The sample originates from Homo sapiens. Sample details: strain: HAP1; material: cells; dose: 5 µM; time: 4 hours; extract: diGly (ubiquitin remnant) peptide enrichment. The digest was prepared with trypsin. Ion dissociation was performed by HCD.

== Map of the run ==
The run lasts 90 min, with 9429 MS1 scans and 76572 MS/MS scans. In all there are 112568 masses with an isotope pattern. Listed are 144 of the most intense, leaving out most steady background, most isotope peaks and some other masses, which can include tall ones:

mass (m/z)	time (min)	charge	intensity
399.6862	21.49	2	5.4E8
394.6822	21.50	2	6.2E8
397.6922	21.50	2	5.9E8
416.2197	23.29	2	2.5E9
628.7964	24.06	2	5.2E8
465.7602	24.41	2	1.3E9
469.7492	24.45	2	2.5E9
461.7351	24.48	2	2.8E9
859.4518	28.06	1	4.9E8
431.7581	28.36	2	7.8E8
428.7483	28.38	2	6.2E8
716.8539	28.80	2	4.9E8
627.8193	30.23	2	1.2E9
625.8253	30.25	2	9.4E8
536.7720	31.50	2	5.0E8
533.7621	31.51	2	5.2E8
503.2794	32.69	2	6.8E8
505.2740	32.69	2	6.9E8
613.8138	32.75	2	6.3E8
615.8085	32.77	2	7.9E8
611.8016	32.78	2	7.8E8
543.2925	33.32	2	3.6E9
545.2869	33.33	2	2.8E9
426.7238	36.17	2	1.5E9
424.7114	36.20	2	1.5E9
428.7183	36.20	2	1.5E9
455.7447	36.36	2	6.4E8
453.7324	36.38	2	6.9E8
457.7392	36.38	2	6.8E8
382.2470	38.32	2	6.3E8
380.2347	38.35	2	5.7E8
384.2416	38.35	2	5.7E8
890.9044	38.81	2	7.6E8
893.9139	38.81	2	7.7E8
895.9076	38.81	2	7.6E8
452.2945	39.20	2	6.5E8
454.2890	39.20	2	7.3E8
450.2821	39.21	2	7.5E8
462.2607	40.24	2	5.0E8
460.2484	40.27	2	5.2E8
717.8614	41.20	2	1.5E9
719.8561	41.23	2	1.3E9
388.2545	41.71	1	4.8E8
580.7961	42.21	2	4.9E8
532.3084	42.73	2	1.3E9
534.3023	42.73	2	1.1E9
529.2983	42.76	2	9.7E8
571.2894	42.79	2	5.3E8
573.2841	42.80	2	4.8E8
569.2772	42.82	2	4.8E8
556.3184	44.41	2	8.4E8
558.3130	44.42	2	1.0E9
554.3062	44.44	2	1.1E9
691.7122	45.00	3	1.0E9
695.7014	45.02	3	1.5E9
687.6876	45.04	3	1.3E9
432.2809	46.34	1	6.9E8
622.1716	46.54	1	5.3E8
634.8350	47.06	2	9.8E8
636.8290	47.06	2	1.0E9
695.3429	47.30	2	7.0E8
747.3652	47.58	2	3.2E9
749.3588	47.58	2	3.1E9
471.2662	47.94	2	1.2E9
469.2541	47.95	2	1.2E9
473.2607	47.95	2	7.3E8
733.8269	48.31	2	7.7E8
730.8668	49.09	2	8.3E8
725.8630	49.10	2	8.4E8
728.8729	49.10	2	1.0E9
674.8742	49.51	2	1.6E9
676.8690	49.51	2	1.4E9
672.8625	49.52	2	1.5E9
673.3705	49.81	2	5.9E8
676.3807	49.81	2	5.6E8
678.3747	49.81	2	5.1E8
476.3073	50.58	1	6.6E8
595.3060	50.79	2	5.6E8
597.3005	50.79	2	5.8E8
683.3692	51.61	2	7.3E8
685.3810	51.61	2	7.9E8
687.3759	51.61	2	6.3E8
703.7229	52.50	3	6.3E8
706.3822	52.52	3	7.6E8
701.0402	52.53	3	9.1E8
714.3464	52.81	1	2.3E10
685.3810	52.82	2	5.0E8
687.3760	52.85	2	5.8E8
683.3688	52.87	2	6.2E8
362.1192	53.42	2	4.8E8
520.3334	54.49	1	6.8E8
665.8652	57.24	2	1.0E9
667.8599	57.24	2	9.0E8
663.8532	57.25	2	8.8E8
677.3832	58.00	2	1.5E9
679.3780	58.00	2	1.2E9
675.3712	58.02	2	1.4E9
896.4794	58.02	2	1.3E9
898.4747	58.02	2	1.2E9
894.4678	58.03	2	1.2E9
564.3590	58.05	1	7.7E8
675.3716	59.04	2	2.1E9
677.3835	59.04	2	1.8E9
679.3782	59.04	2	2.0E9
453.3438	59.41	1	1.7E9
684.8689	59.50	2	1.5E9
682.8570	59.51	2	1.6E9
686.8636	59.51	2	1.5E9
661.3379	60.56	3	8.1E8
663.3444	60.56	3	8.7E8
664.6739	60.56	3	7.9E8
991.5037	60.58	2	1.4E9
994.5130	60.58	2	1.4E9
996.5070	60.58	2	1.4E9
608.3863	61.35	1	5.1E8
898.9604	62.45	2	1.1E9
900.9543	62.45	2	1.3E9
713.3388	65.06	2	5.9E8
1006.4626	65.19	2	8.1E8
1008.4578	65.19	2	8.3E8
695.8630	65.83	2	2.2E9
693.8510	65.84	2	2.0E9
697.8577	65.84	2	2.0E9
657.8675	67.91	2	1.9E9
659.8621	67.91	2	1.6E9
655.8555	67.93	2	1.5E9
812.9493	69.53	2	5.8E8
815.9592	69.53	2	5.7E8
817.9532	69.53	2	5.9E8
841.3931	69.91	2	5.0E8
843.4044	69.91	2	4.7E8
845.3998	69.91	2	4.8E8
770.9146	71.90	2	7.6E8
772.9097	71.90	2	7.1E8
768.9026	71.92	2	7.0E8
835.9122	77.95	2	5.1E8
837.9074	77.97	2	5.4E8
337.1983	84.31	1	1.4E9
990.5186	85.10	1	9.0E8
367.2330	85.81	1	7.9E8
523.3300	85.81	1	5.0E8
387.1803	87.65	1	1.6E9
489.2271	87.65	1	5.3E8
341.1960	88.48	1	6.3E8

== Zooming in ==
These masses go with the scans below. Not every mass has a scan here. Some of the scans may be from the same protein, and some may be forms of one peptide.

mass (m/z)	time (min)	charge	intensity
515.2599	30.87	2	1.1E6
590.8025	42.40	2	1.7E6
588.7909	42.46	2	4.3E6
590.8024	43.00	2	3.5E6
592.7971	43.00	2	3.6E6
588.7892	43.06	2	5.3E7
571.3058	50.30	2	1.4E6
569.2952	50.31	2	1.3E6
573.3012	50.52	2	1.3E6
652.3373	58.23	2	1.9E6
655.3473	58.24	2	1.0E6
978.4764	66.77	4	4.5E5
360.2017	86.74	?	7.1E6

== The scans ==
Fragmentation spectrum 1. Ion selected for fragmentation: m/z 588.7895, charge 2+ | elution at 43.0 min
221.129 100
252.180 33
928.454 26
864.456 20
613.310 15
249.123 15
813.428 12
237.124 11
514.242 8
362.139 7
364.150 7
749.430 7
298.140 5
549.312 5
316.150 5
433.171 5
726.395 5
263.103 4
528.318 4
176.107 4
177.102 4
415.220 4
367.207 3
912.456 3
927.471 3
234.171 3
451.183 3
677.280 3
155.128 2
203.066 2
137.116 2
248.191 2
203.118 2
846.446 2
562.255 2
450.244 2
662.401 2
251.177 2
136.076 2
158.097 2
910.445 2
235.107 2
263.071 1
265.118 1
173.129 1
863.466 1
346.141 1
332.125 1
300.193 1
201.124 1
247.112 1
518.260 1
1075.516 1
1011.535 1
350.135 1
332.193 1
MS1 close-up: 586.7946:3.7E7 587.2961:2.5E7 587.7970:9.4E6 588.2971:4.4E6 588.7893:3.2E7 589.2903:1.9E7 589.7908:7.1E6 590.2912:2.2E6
Sequence: TYGC[+125.0477]VPVANK
Match confidence: fairly confident
Could also be: none close
From: Sperm-associated antigen 7 (SPAG7, O75391)
Fragment matches: {"136.08": "immonium Y", "237.12": "a2", "247.11": "b2-18", "265.12": "b2", "332.19": "y3", "528.32": "y5", "912.46": "y8", "1075.52": "y9"}

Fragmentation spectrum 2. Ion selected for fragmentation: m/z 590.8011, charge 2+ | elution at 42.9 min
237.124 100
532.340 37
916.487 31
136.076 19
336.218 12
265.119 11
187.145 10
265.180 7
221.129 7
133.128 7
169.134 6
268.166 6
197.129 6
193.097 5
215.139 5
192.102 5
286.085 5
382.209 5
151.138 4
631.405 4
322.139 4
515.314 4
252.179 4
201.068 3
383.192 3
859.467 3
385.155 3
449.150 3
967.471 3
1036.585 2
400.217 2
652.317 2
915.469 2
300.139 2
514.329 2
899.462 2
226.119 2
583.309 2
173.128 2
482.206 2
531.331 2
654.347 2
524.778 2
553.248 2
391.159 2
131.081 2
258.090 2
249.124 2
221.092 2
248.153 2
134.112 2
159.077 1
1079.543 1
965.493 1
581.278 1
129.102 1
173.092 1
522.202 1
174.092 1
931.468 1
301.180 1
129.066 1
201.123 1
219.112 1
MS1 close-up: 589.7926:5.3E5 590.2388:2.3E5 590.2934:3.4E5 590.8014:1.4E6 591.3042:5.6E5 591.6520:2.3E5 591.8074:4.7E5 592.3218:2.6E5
Relative to scan 1, the neutral mass is about 4.02 Da heavier. Shared peaks include that scan's b2. Shifted by that mass: that scan's y3 to 336.22, y5 to 532.34, y8 to 916.49, y9 to 1079.54.
Sequence: TYGC[+125.0477]VPVANK[+4.0251]
Match confidence: fairly confident
Could also be: none close
From: Sperm-associated antigen 7 (SPAG7, O75391)
Fragment matches: {"133.13": "y1-18", "134.11": "y1-17", "136.08": "immonium Y", "151.14": "y1", "169.13": "internal VP-28", "193.10": "internal YG-28", "197.13": "internal VP", "221.09": "internal YG", "237.12": "a2", "248.15": "y2-17", "258.09": "internal GC[+125.0477]-28", "265.12": "b2", "265.18": "y2", "268.17": "internal PVA", "286.09": "internal GC[+125.0477]", "322.14": "b3", "336.22": "y3", "382.21": "internal PVAN", "385.16": "internal GC[+125.0477]V", "449.15": "internal YGC[+125.0477]", "482.21": "internal GC[+125.0477]VP", "515.31": "y5-17", "532.34": "y5", "631.41": "y6", "859.47": "y7", "899.46": "y8-17", "916.49": "y8", "1079.54": "y9"}

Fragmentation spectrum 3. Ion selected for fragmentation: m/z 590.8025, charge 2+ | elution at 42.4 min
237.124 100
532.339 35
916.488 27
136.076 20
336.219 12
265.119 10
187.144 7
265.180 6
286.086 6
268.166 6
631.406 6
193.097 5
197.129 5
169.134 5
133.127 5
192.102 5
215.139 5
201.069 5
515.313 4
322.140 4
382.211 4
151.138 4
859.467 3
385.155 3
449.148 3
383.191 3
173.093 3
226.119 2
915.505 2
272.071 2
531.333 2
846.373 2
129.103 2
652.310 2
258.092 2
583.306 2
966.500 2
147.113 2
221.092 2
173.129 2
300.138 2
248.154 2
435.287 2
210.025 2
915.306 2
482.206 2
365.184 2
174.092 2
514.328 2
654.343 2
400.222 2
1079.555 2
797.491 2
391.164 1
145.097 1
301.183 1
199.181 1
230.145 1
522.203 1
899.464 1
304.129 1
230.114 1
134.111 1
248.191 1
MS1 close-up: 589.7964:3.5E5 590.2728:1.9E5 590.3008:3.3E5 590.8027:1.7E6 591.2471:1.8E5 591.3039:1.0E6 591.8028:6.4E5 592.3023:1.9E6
Same precursor as scan 2. Recurring here: that scan's y1, y2, y3, y5, y6, y7, y8 and y9.
Sequence: TYGC[+125.0477]VPVANK[+4.0251]
Match confidence: fairly confident
Could also be: none close
From: Sperm-associated antigen 7 (SPAG7, O75391)
Fragment matches: {"133.13": "y1-18", "134.11": "y1-17", "136.08": "immonium Y", "151.14": "y1", "169.13": "internal VP-28", "193.10": "internal YG-28", "197.13": "internal VP", "221.09": "internal YG", "237.12": "a2", "248.15": "y2-17", "258.09": "internal GC[+125.0477]-28", "265.12": "b2", "265.18": "y2", "268.17": "internal PVA", "286.09": "internal GC[+125.0477]", "304.13": "b3-18", "322.14": "b3", "336.22": "y3", "382.21": "internal PVAN", "385.16": "internal GC[+125.0477]V", "435.29": "y4", "449.15": "internal YGC[+125.0477]", "482.21": "internal GC[+125.0477]VP", "515.31": "y5-17", "532.34": "y5", "631.41": "y6", "859.47": "y7", "899.46": "y8-17", "916.49": "y8", "1079.56": "y9"}

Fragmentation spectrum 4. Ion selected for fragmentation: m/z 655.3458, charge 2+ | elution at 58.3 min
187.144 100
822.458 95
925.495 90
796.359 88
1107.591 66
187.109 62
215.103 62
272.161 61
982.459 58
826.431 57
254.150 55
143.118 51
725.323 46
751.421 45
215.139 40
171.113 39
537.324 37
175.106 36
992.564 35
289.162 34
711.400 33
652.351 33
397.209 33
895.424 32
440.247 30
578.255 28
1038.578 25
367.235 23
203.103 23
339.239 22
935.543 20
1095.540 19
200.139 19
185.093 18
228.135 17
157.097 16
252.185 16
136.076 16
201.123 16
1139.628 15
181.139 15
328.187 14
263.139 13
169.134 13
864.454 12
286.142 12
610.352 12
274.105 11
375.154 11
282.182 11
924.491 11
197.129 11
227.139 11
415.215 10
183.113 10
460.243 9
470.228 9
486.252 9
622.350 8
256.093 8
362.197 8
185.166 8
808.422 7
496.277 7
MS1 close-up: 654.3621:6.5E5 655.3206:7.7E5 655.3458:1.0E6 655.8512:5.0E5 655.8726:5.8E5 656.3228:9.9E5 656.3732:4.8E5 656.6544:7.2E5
Sequence: TTDGLAVDWVAR[Label:13C(6)]
Match confidence: confident
Could also be: none close
From: Low-density lipoprotein receptor-related protein 4 (LRP4, O75096)
Fragment matches: {"175.11": "a2", "181.14": "y1", "185.09": "b2-18", "203.10": "b2", "256.09": "internal TDG-18", "274.11": "internal TDG", "286.14": "internal DGL", "375.15": "b4", "470.23": "b5-18", "537.32": "y4", "652.35": "y5", "751.42": "y6", "822.46": "y7", "935.54": "y8", "992.56": "y9", "1107.59": "y10"}

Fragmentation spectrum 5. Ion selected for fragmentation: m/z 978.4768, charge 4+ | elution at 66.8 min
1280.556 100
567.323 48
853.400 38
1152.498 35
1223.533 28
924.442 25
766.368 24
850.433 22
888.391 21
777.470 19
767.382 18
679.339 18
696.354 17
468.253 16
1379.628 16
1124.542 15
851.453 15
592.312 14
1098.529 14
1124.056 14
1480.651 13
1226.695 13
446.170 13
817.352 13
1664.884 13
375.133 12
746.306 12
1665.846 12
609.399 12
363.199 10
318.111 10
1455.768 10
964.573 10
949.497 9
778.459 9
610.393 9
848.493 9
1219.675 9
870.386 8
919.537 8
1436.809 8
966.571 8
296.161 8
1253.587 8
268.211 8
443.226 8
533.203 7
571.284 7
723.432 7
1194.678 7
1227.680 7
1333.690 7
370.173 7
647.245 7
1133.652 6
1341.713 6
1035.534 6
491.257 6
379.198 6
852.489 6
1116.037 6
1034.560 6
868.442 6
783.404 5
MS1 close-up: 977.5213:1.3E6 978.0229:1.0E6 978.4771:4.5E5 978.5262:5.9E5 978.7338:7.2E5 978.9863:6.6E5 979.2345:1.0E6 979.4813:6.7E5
Sequence: DMAGASGGVAAPLPQK[+114.0429]VPPTTAVEATVGAC[+125.0477]ASSSTQSTR
Match confidence: fairly confident
Could also be: none close
From: Low-density lipoprotein receptor-related protein 12 (LRP12, Q9Y561)
Fragment matches: {"296.16": "internal PPT", "318.11": "b3", "363.20": "y3", "375.13": "b4", "446.17": "b5", "491.26": "y4", "533.20": "b6", "567.32": "internal PQK[+114.0429]V", "592.31": "y5", "647.25": "b8", "679.34": "y6", "746.31": "b9", "766.37": "y7", "817.35": "b10", "853.40": "y8", "870.39": "b11-18", "888.39": "b11", "924.44": "y9", "1098.53": "b13", "1152.50": "y10", "1223.53": "y11", "1280.56": "y12", "1379.63": "y13", "1480.65": "y14"}

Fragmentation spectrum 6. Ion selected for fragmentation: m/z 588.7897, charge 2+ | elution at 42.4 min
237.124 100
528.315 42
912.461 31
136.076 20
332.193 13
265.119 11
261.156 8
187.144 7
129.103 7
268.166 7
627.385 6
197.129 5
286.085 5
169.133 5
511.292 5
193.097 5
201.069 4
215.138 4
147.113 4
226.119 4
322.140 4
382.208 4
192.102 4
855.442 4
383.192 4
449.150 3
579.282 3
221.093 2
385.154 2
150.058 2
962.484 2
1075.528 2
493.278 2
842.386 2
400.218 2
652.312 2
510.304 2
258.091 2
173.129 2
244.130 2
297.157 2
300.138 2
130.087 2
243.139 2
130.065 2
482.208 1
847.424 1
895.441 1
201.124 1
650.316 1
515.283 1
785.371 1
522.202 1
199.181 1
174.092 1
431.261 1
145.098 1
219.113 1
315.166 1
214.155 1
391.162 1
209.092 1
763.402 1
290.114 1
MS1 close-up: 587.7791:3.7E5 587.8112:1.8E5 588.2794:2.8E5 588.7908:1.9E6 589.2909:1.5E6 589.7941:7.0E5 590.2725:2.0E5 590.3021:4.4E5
Same precursor as scan 1. Recurring here: that scan's b2, y3, y5, y8 and y9.
Sequence: TYGC[+125.0477]VPVANK
Match confidence: fairly confident
Could also be: none close
From: Sperm-associated antigen 7 (SPAG7, O75391)
Fragment matches: {"129.10": "y1-18", "130.09": "y1-17", "136.08": "immonium Y", "147.11": "y1", "169.13": "internal VP-28", "193.10": "internal YG-28", "197.13": "internal VP", "221.09": "internal YG", "237.12": "a2", "244.13": "y2-17", "258.09": "internal GC[+125.0477]-28", "261.16": "y2", "265.12": "b2", "268.17": "internal PVA", "286.09": "internal GC[+125.0477]", "315.17": "y3-17", "322.14": "b3", "332.19": "y3", "382.21": "internal PVAN", "385.15": "internal GC[+125.0477]V", "431.26": "y4", "449.15": "internal YGC[+125.0477]", "482.21": "internal GC[+125.0477]VP", "511.29": "y5-17", "528.32": "y5", "627.39": "y6", "855.44": "y7", "895.44": "y8-17", "912.46": "y8", "1075.53": "y9"}

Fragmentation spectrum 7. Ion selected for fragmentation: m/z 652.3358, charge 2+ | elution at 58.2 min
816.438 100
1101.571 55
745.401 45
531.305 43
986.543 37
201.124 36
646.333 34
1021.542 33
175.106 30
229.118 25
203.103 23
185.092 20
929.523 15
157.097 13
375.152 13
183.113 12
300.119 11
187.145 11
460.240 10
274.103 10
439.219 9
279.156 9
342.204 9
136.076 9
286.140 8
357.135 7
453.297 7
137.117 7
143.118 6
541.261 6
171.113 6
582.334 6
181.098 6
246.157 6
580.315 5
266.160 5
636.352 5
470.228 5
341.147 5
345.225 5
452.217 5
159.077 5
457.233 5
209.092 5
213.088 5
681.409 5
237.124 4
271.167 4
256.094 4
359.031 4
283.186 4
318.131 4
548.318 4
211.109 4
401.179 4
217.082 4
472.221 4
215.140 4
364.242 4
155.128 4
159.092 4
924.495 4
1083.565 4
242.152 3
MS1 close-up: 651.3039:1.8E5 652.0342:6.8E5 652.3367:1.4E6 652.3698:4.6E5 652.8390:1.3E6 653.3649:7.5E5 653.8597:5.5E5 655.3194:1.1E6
Against scan 4, this peptide measures about 6.02 Da lighter. Shared peaks include that scan's b2 and b4. Moved by the same mass: scan 4's y4 to 531.31, y5 to 646.33, y6 to 745.40, y7 to 816.44, y8 to 929.52.
Sequence: TTDGLAVDWVAR
Match confidence: confident
Could also be: none close
From: Low-density lipoprotein receptor-related protein 4 (LRP4, O75096)
Fragment matches: {"143.12": "internal GL-28", "159.09": "immonium W", "171.11": "internal GL", "175.11": "a2", "185.09": "b2-18", "203.10": "b2", "217.08": "internal TD", "242.15": "internal GLA", "246.16": "y2", "256.09": "internal TDG-18", "274.10": "internal TDG", "286.14": "internal DGL", "300.12": "b3-18", "318.13": "b3", "345.23": "y3", "375.15": "b4", "470.23": "b5-18", "472.22": "internal AVDW", "531.31": "y4", "541.26": "b6-18", "646.33": "y5", "745.40": "y6", "816.44": "y7", "929.52": "y8", "986.54": "y9", "1083.57": "y10-18", "1101.57": "y10"}

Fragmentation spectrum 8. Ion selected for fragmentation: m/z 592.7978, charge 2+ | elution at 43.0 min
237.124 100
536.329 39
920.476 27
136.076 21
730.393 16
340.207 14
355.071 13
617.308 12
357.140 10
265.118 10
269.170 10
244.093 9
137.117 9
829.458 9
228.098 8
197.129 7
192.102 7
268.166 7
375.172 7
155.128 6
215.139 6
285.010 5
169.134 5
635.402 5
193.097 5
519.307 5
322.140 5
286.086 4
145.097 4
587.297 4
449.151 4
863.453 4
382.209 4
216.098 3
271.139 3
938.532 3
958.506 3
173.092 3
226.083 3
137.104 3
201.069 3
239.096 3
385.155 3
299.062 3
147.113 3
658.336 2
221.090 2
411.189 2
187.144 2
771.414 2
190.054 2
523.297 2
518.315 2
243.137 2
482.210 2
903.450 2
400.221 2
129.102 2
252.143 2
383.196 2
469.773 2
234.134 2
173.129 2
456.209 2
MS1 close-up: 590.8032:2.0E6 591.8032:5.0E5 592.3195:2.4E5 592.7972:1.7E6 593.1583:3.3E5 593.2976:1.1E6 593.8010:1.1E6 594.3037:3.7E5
Relative to scan 6, this peptide measures about 8.02 Da heavier. The peaks in common include scan 6's b2 and b3. Shifted by that mass: scan 6's y1 to 155.13, y2 to 269.17, y3 to 340.21, y5 to 536.33, y6 to 635.40.
Sequence: TYGC[+125.0477]VPVANK[+8.0142]
Match confidence: fairly confident
Could also be: none close
From: Sperm-associated antigen 7 (SPAG7, O75391)
Fragment matches: {"136.08": "immonium Y", "137.12": "y1-18", "155.13": "y1", "169.13": "internal VP-28", "197.13": "internal VP", "237.12": "a2", "252.14": "y2-17", "265.12": "b2", "268.17": "internal PVA", "269.17": "y2", "286.09": "internal GC[+125.0477]", "322.14": "b3", "340.21": "y3", "382.21": "internal PVAN", "385.16": "internal GC[+125.0477]V", "449.15": "internal YGC[+125.0477]", "482.21": "internal GC[+125.0477]VP", "519.31": "y5-17", "536.33": "y5", "635.40": "y6", "863.45": "y7", "903.45": "y8-17", "920.48": "y8"}

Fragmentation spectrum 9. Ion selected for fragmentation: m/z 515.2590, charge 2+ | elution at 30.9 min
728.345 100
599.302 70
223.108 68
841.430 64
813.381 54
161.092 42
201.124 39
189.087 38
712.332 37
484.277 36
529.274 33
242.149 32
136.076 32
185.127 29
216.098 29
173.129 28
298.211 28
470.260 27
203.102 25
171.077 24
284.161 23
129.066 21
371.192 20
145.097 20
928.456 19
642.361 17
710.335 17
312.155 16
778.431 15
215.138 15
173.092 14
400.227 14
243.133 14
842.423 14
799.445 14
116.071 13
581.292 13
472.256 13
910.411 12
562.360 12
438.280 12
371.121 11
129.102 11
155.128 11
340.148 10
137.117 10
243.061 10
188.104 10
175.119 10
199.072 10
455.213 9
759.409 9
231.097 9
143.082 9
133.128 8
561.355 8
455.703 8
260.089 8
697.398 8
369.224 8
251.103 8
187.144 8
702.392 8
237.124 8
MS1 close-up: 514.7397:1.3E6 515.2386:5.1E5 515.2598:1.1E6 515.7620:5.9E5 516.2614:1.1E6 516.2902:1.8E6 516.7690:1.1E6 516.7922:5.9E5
Sequence: TSLEEVEGR[Label:13C(6)15N(4)]
Match confidence: confident
Could also be: none close
From: Low-density lipoprotein receptor-related protein 4 (LRP4, O75096)
Fragment matches: {"161.09": "a2", "171.08": "b2-18", "185.13": "y1", "189.09": "b2", "242.15": "y2", "284.16": "b3-18", "371.19": "y3", "470.26": "y4", "581.29": "y5-18", "599.30": "y5", "710.34": "y6-18", "728.35": "y6", "841.43": "y7", "928.46": "y8"}

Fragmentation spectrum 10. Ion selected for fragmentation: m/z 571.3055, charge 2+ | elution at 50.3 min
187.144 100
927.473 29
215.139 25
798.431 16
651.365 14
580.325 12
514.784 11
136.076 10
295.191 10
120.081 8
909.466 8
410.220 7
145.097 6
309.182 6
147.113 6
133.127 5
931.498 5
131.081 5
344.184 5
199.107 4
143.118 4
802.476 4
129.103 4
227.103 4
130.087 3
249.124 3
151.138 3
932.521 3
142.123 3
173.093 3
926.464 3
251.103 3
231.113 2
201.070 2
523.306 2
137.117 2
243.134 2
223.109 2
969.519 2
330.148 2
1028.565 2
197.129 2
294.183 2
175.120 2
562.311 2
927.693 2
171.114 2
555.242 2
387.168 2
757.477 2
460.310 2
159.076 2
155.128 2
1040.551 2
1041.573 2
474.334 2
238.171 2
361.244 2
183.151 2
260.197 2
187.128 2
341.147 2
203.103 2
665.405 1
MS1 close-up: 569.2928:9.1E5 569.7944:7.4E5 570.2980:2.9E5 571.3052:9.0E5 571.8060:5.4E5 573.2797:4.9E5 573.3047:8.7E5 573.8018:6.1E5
Sequence: TIEFAGLDGSK[Label:2H(4)]
Match confidence: confident
Could also be: none close
From: Low-density lipoprotein receptor-related protein 4 (LRP4, O75096)
Fragment matches: {"120.08": "immonium F", "133.13": "y1-18", "143.12": "internal GL-28", "151.14": "y1", "171.11": "internal GL", "187.14": "a2", "197.13": "b2-18", "215.14": "b2", "238.17": "y2", "243.13": "internal IE", "295.19": "y3", "344.18": "b3", "410.22": "y4", "523.31": "y5", "580.33": "y6", "651.37": "y7", "798.43": "y8", "909.47": "y9-18", "927.47": "y9", "1040.55": "y10"}

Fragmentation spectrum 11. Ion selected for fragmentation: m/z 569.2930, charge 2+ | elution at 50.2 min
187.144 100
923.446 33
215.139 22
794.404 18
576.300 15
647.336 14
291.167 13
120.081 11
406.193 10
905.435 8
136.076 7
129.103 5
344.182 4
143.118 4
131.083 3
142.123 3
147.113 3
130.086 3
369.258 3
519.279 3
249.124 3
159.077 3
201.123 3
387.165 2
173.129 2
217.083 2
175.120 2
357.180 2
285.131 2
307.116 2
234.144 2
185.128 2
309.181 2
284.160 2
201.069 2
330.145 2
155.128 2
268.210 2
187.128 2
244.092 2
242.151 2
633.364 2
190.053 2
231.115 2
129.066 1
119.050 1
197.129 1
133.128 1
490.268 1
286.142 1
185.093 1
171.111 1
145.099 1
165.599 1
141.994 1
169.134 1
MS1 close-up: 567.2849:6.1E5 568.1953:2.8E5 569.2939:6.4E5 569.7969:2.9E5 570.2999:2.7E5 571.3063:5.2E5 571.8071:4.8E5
Compared with scan 10, this peptide measures about 4.03 Da lighter. Recurring here: scan 10's b2 and b3. Moved by the same mass: that scan's y1 to 147.11, y2 to 234.14, y3 to 291.17, y4 to 406.19, y5 to 519.28.
Sequence: TIEFAGLDGSK
Match confidence: confident
Could also be: none close
From: Low-density lipoprotein receptor-related protein 4 (LRP4, O75096)
Fragment matches: {"120.08": "immonium F", "129.07": "internal AG", "129.10": "y1-18", "130.09": "y1-17", "143.12": "internal GL-28", "147.11": "y1", "171.11": "internal GL", "187.14": "a2", "197.13": "b2-18", "215.14": "b2", "234.14": "y2", "242.15": "internal AGL", "286.14": "internal GLD", "291.17": "y3", "344.18": "b3", "357.18": "internal AGLD", "406.19": "y4", "519.28": "y5", "576.30": "y6", "647.34": "y7", "794.40": "y8", "905.44": "y9-18", "923.45": "y9"}

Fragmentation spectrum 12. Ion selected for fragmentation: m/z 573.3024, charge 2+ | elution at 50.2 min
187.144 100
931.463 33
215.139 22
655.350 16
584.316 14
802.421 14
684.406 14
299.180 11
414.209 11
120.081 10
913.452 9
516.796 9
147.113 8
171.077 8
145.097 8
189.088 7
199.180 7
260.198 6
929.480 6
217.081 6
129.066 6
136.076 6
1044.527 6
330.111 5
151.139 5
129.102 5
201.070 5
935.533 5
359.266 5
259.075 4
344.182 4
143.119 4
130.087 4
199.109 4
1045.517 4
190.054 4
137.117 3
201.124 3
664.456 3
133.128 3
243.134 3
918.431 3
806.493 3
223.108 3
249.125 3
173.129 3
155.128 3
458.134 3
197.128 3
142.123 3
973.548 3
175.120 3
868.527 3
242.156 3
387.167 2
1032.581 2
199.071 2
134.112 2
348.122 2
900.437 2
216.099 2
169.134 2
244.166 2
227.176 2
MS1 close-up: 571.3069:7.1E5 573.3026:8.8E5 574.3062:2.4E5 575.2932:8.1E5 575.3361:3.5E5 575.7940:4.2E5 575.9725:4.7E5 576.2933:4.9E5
Compared with scan 11, this peptide measures about 8.02 Da heavier. Shared peaks include scan 11's b2 and b3. Moved by the same mass: that scan's y1 to 155.13, y2 to 242.16, y3 to 299.18, y4 to 414.21, y6 to 584.32.
Sequence: TIEFAGLDGSK[Label:13C(6)15N(2)]
Match confidence: confident
Could also be: none close
From: Low-density lipoprotein receptor-related protein 4 (LRP4, O75096)
Fragment matches: {"120.08": "immonium F", "129.07": "internal AG", "137.12": "y1-18", "155.13": "y1", "187.14": "a2", "197.13": "b2-18", "215.14": "b2", "242.16": "y2", "243.13": "internal IE", "299.18": "y3", "344.18": "b3", "414.21": "y4", "584.32": "y6", "655.35": "y7", "802.42": "y8", "913.45": "y9-18", "931.46": "y9"}

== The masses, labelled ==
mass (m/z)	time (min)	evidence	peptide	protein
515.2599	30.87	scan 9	TSLEEVEGR[Label:13C(6)15N(4)]	LRP4
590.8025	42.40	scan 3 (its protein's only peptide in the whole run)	TYGC[+125.0477]VPVANK[+4.0251]	SPAG7 (rests on one peptide)
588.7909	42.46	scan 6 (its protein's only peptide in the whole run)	TYGC[+125.0477]VPVANK	SPAG7 (rests on one peptide)
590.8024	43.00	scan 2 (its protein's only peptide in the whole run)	TYGC[+125.0477]VPVANK[+4.0251]	SPAG7 (rests on one peptide)
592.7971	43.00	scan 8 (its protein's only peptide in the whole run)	TYGC[+125.0477]VPVANK[+8.0142]	SPAG7 (rests on one peptide)
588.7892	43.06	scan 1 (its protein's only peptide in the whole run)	TYGC[+125.0477]VPVANK	SPAG7 (rests on one peptide)
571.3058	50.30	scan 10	TIEFAGLDGSK[Label:2H(4)]	LRP4
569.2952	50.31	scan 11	TIEFAGLDGSK	LRP4
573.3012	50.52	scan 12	TIEFAGLDGSK[Label:13C(6)15N(2)]	LRP4
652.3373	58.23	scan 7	TTDGLAVDWVAR	LRP4
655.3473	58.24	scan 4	TTDGLAVDWVAR[Label:13C(6)]	LRP4
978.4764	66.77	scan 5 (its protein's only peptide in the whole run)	DMAGASGGVAAPLPQK[+114.0429]VPPTTAVEATVGAC[+125.0477]ASSSTQSTR	LRP12 (rests on one peptide)
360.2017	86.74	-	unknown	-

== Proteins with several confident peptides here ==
- Scans 4, 7, 9, 10, 11 and 12: 3 peptides of Low-density lipoprotein receptor-related protein 4 (LRP4, O75096). These scans cover residues 926-936, 1429-1440 and 1688-1696 of its 1905 residues.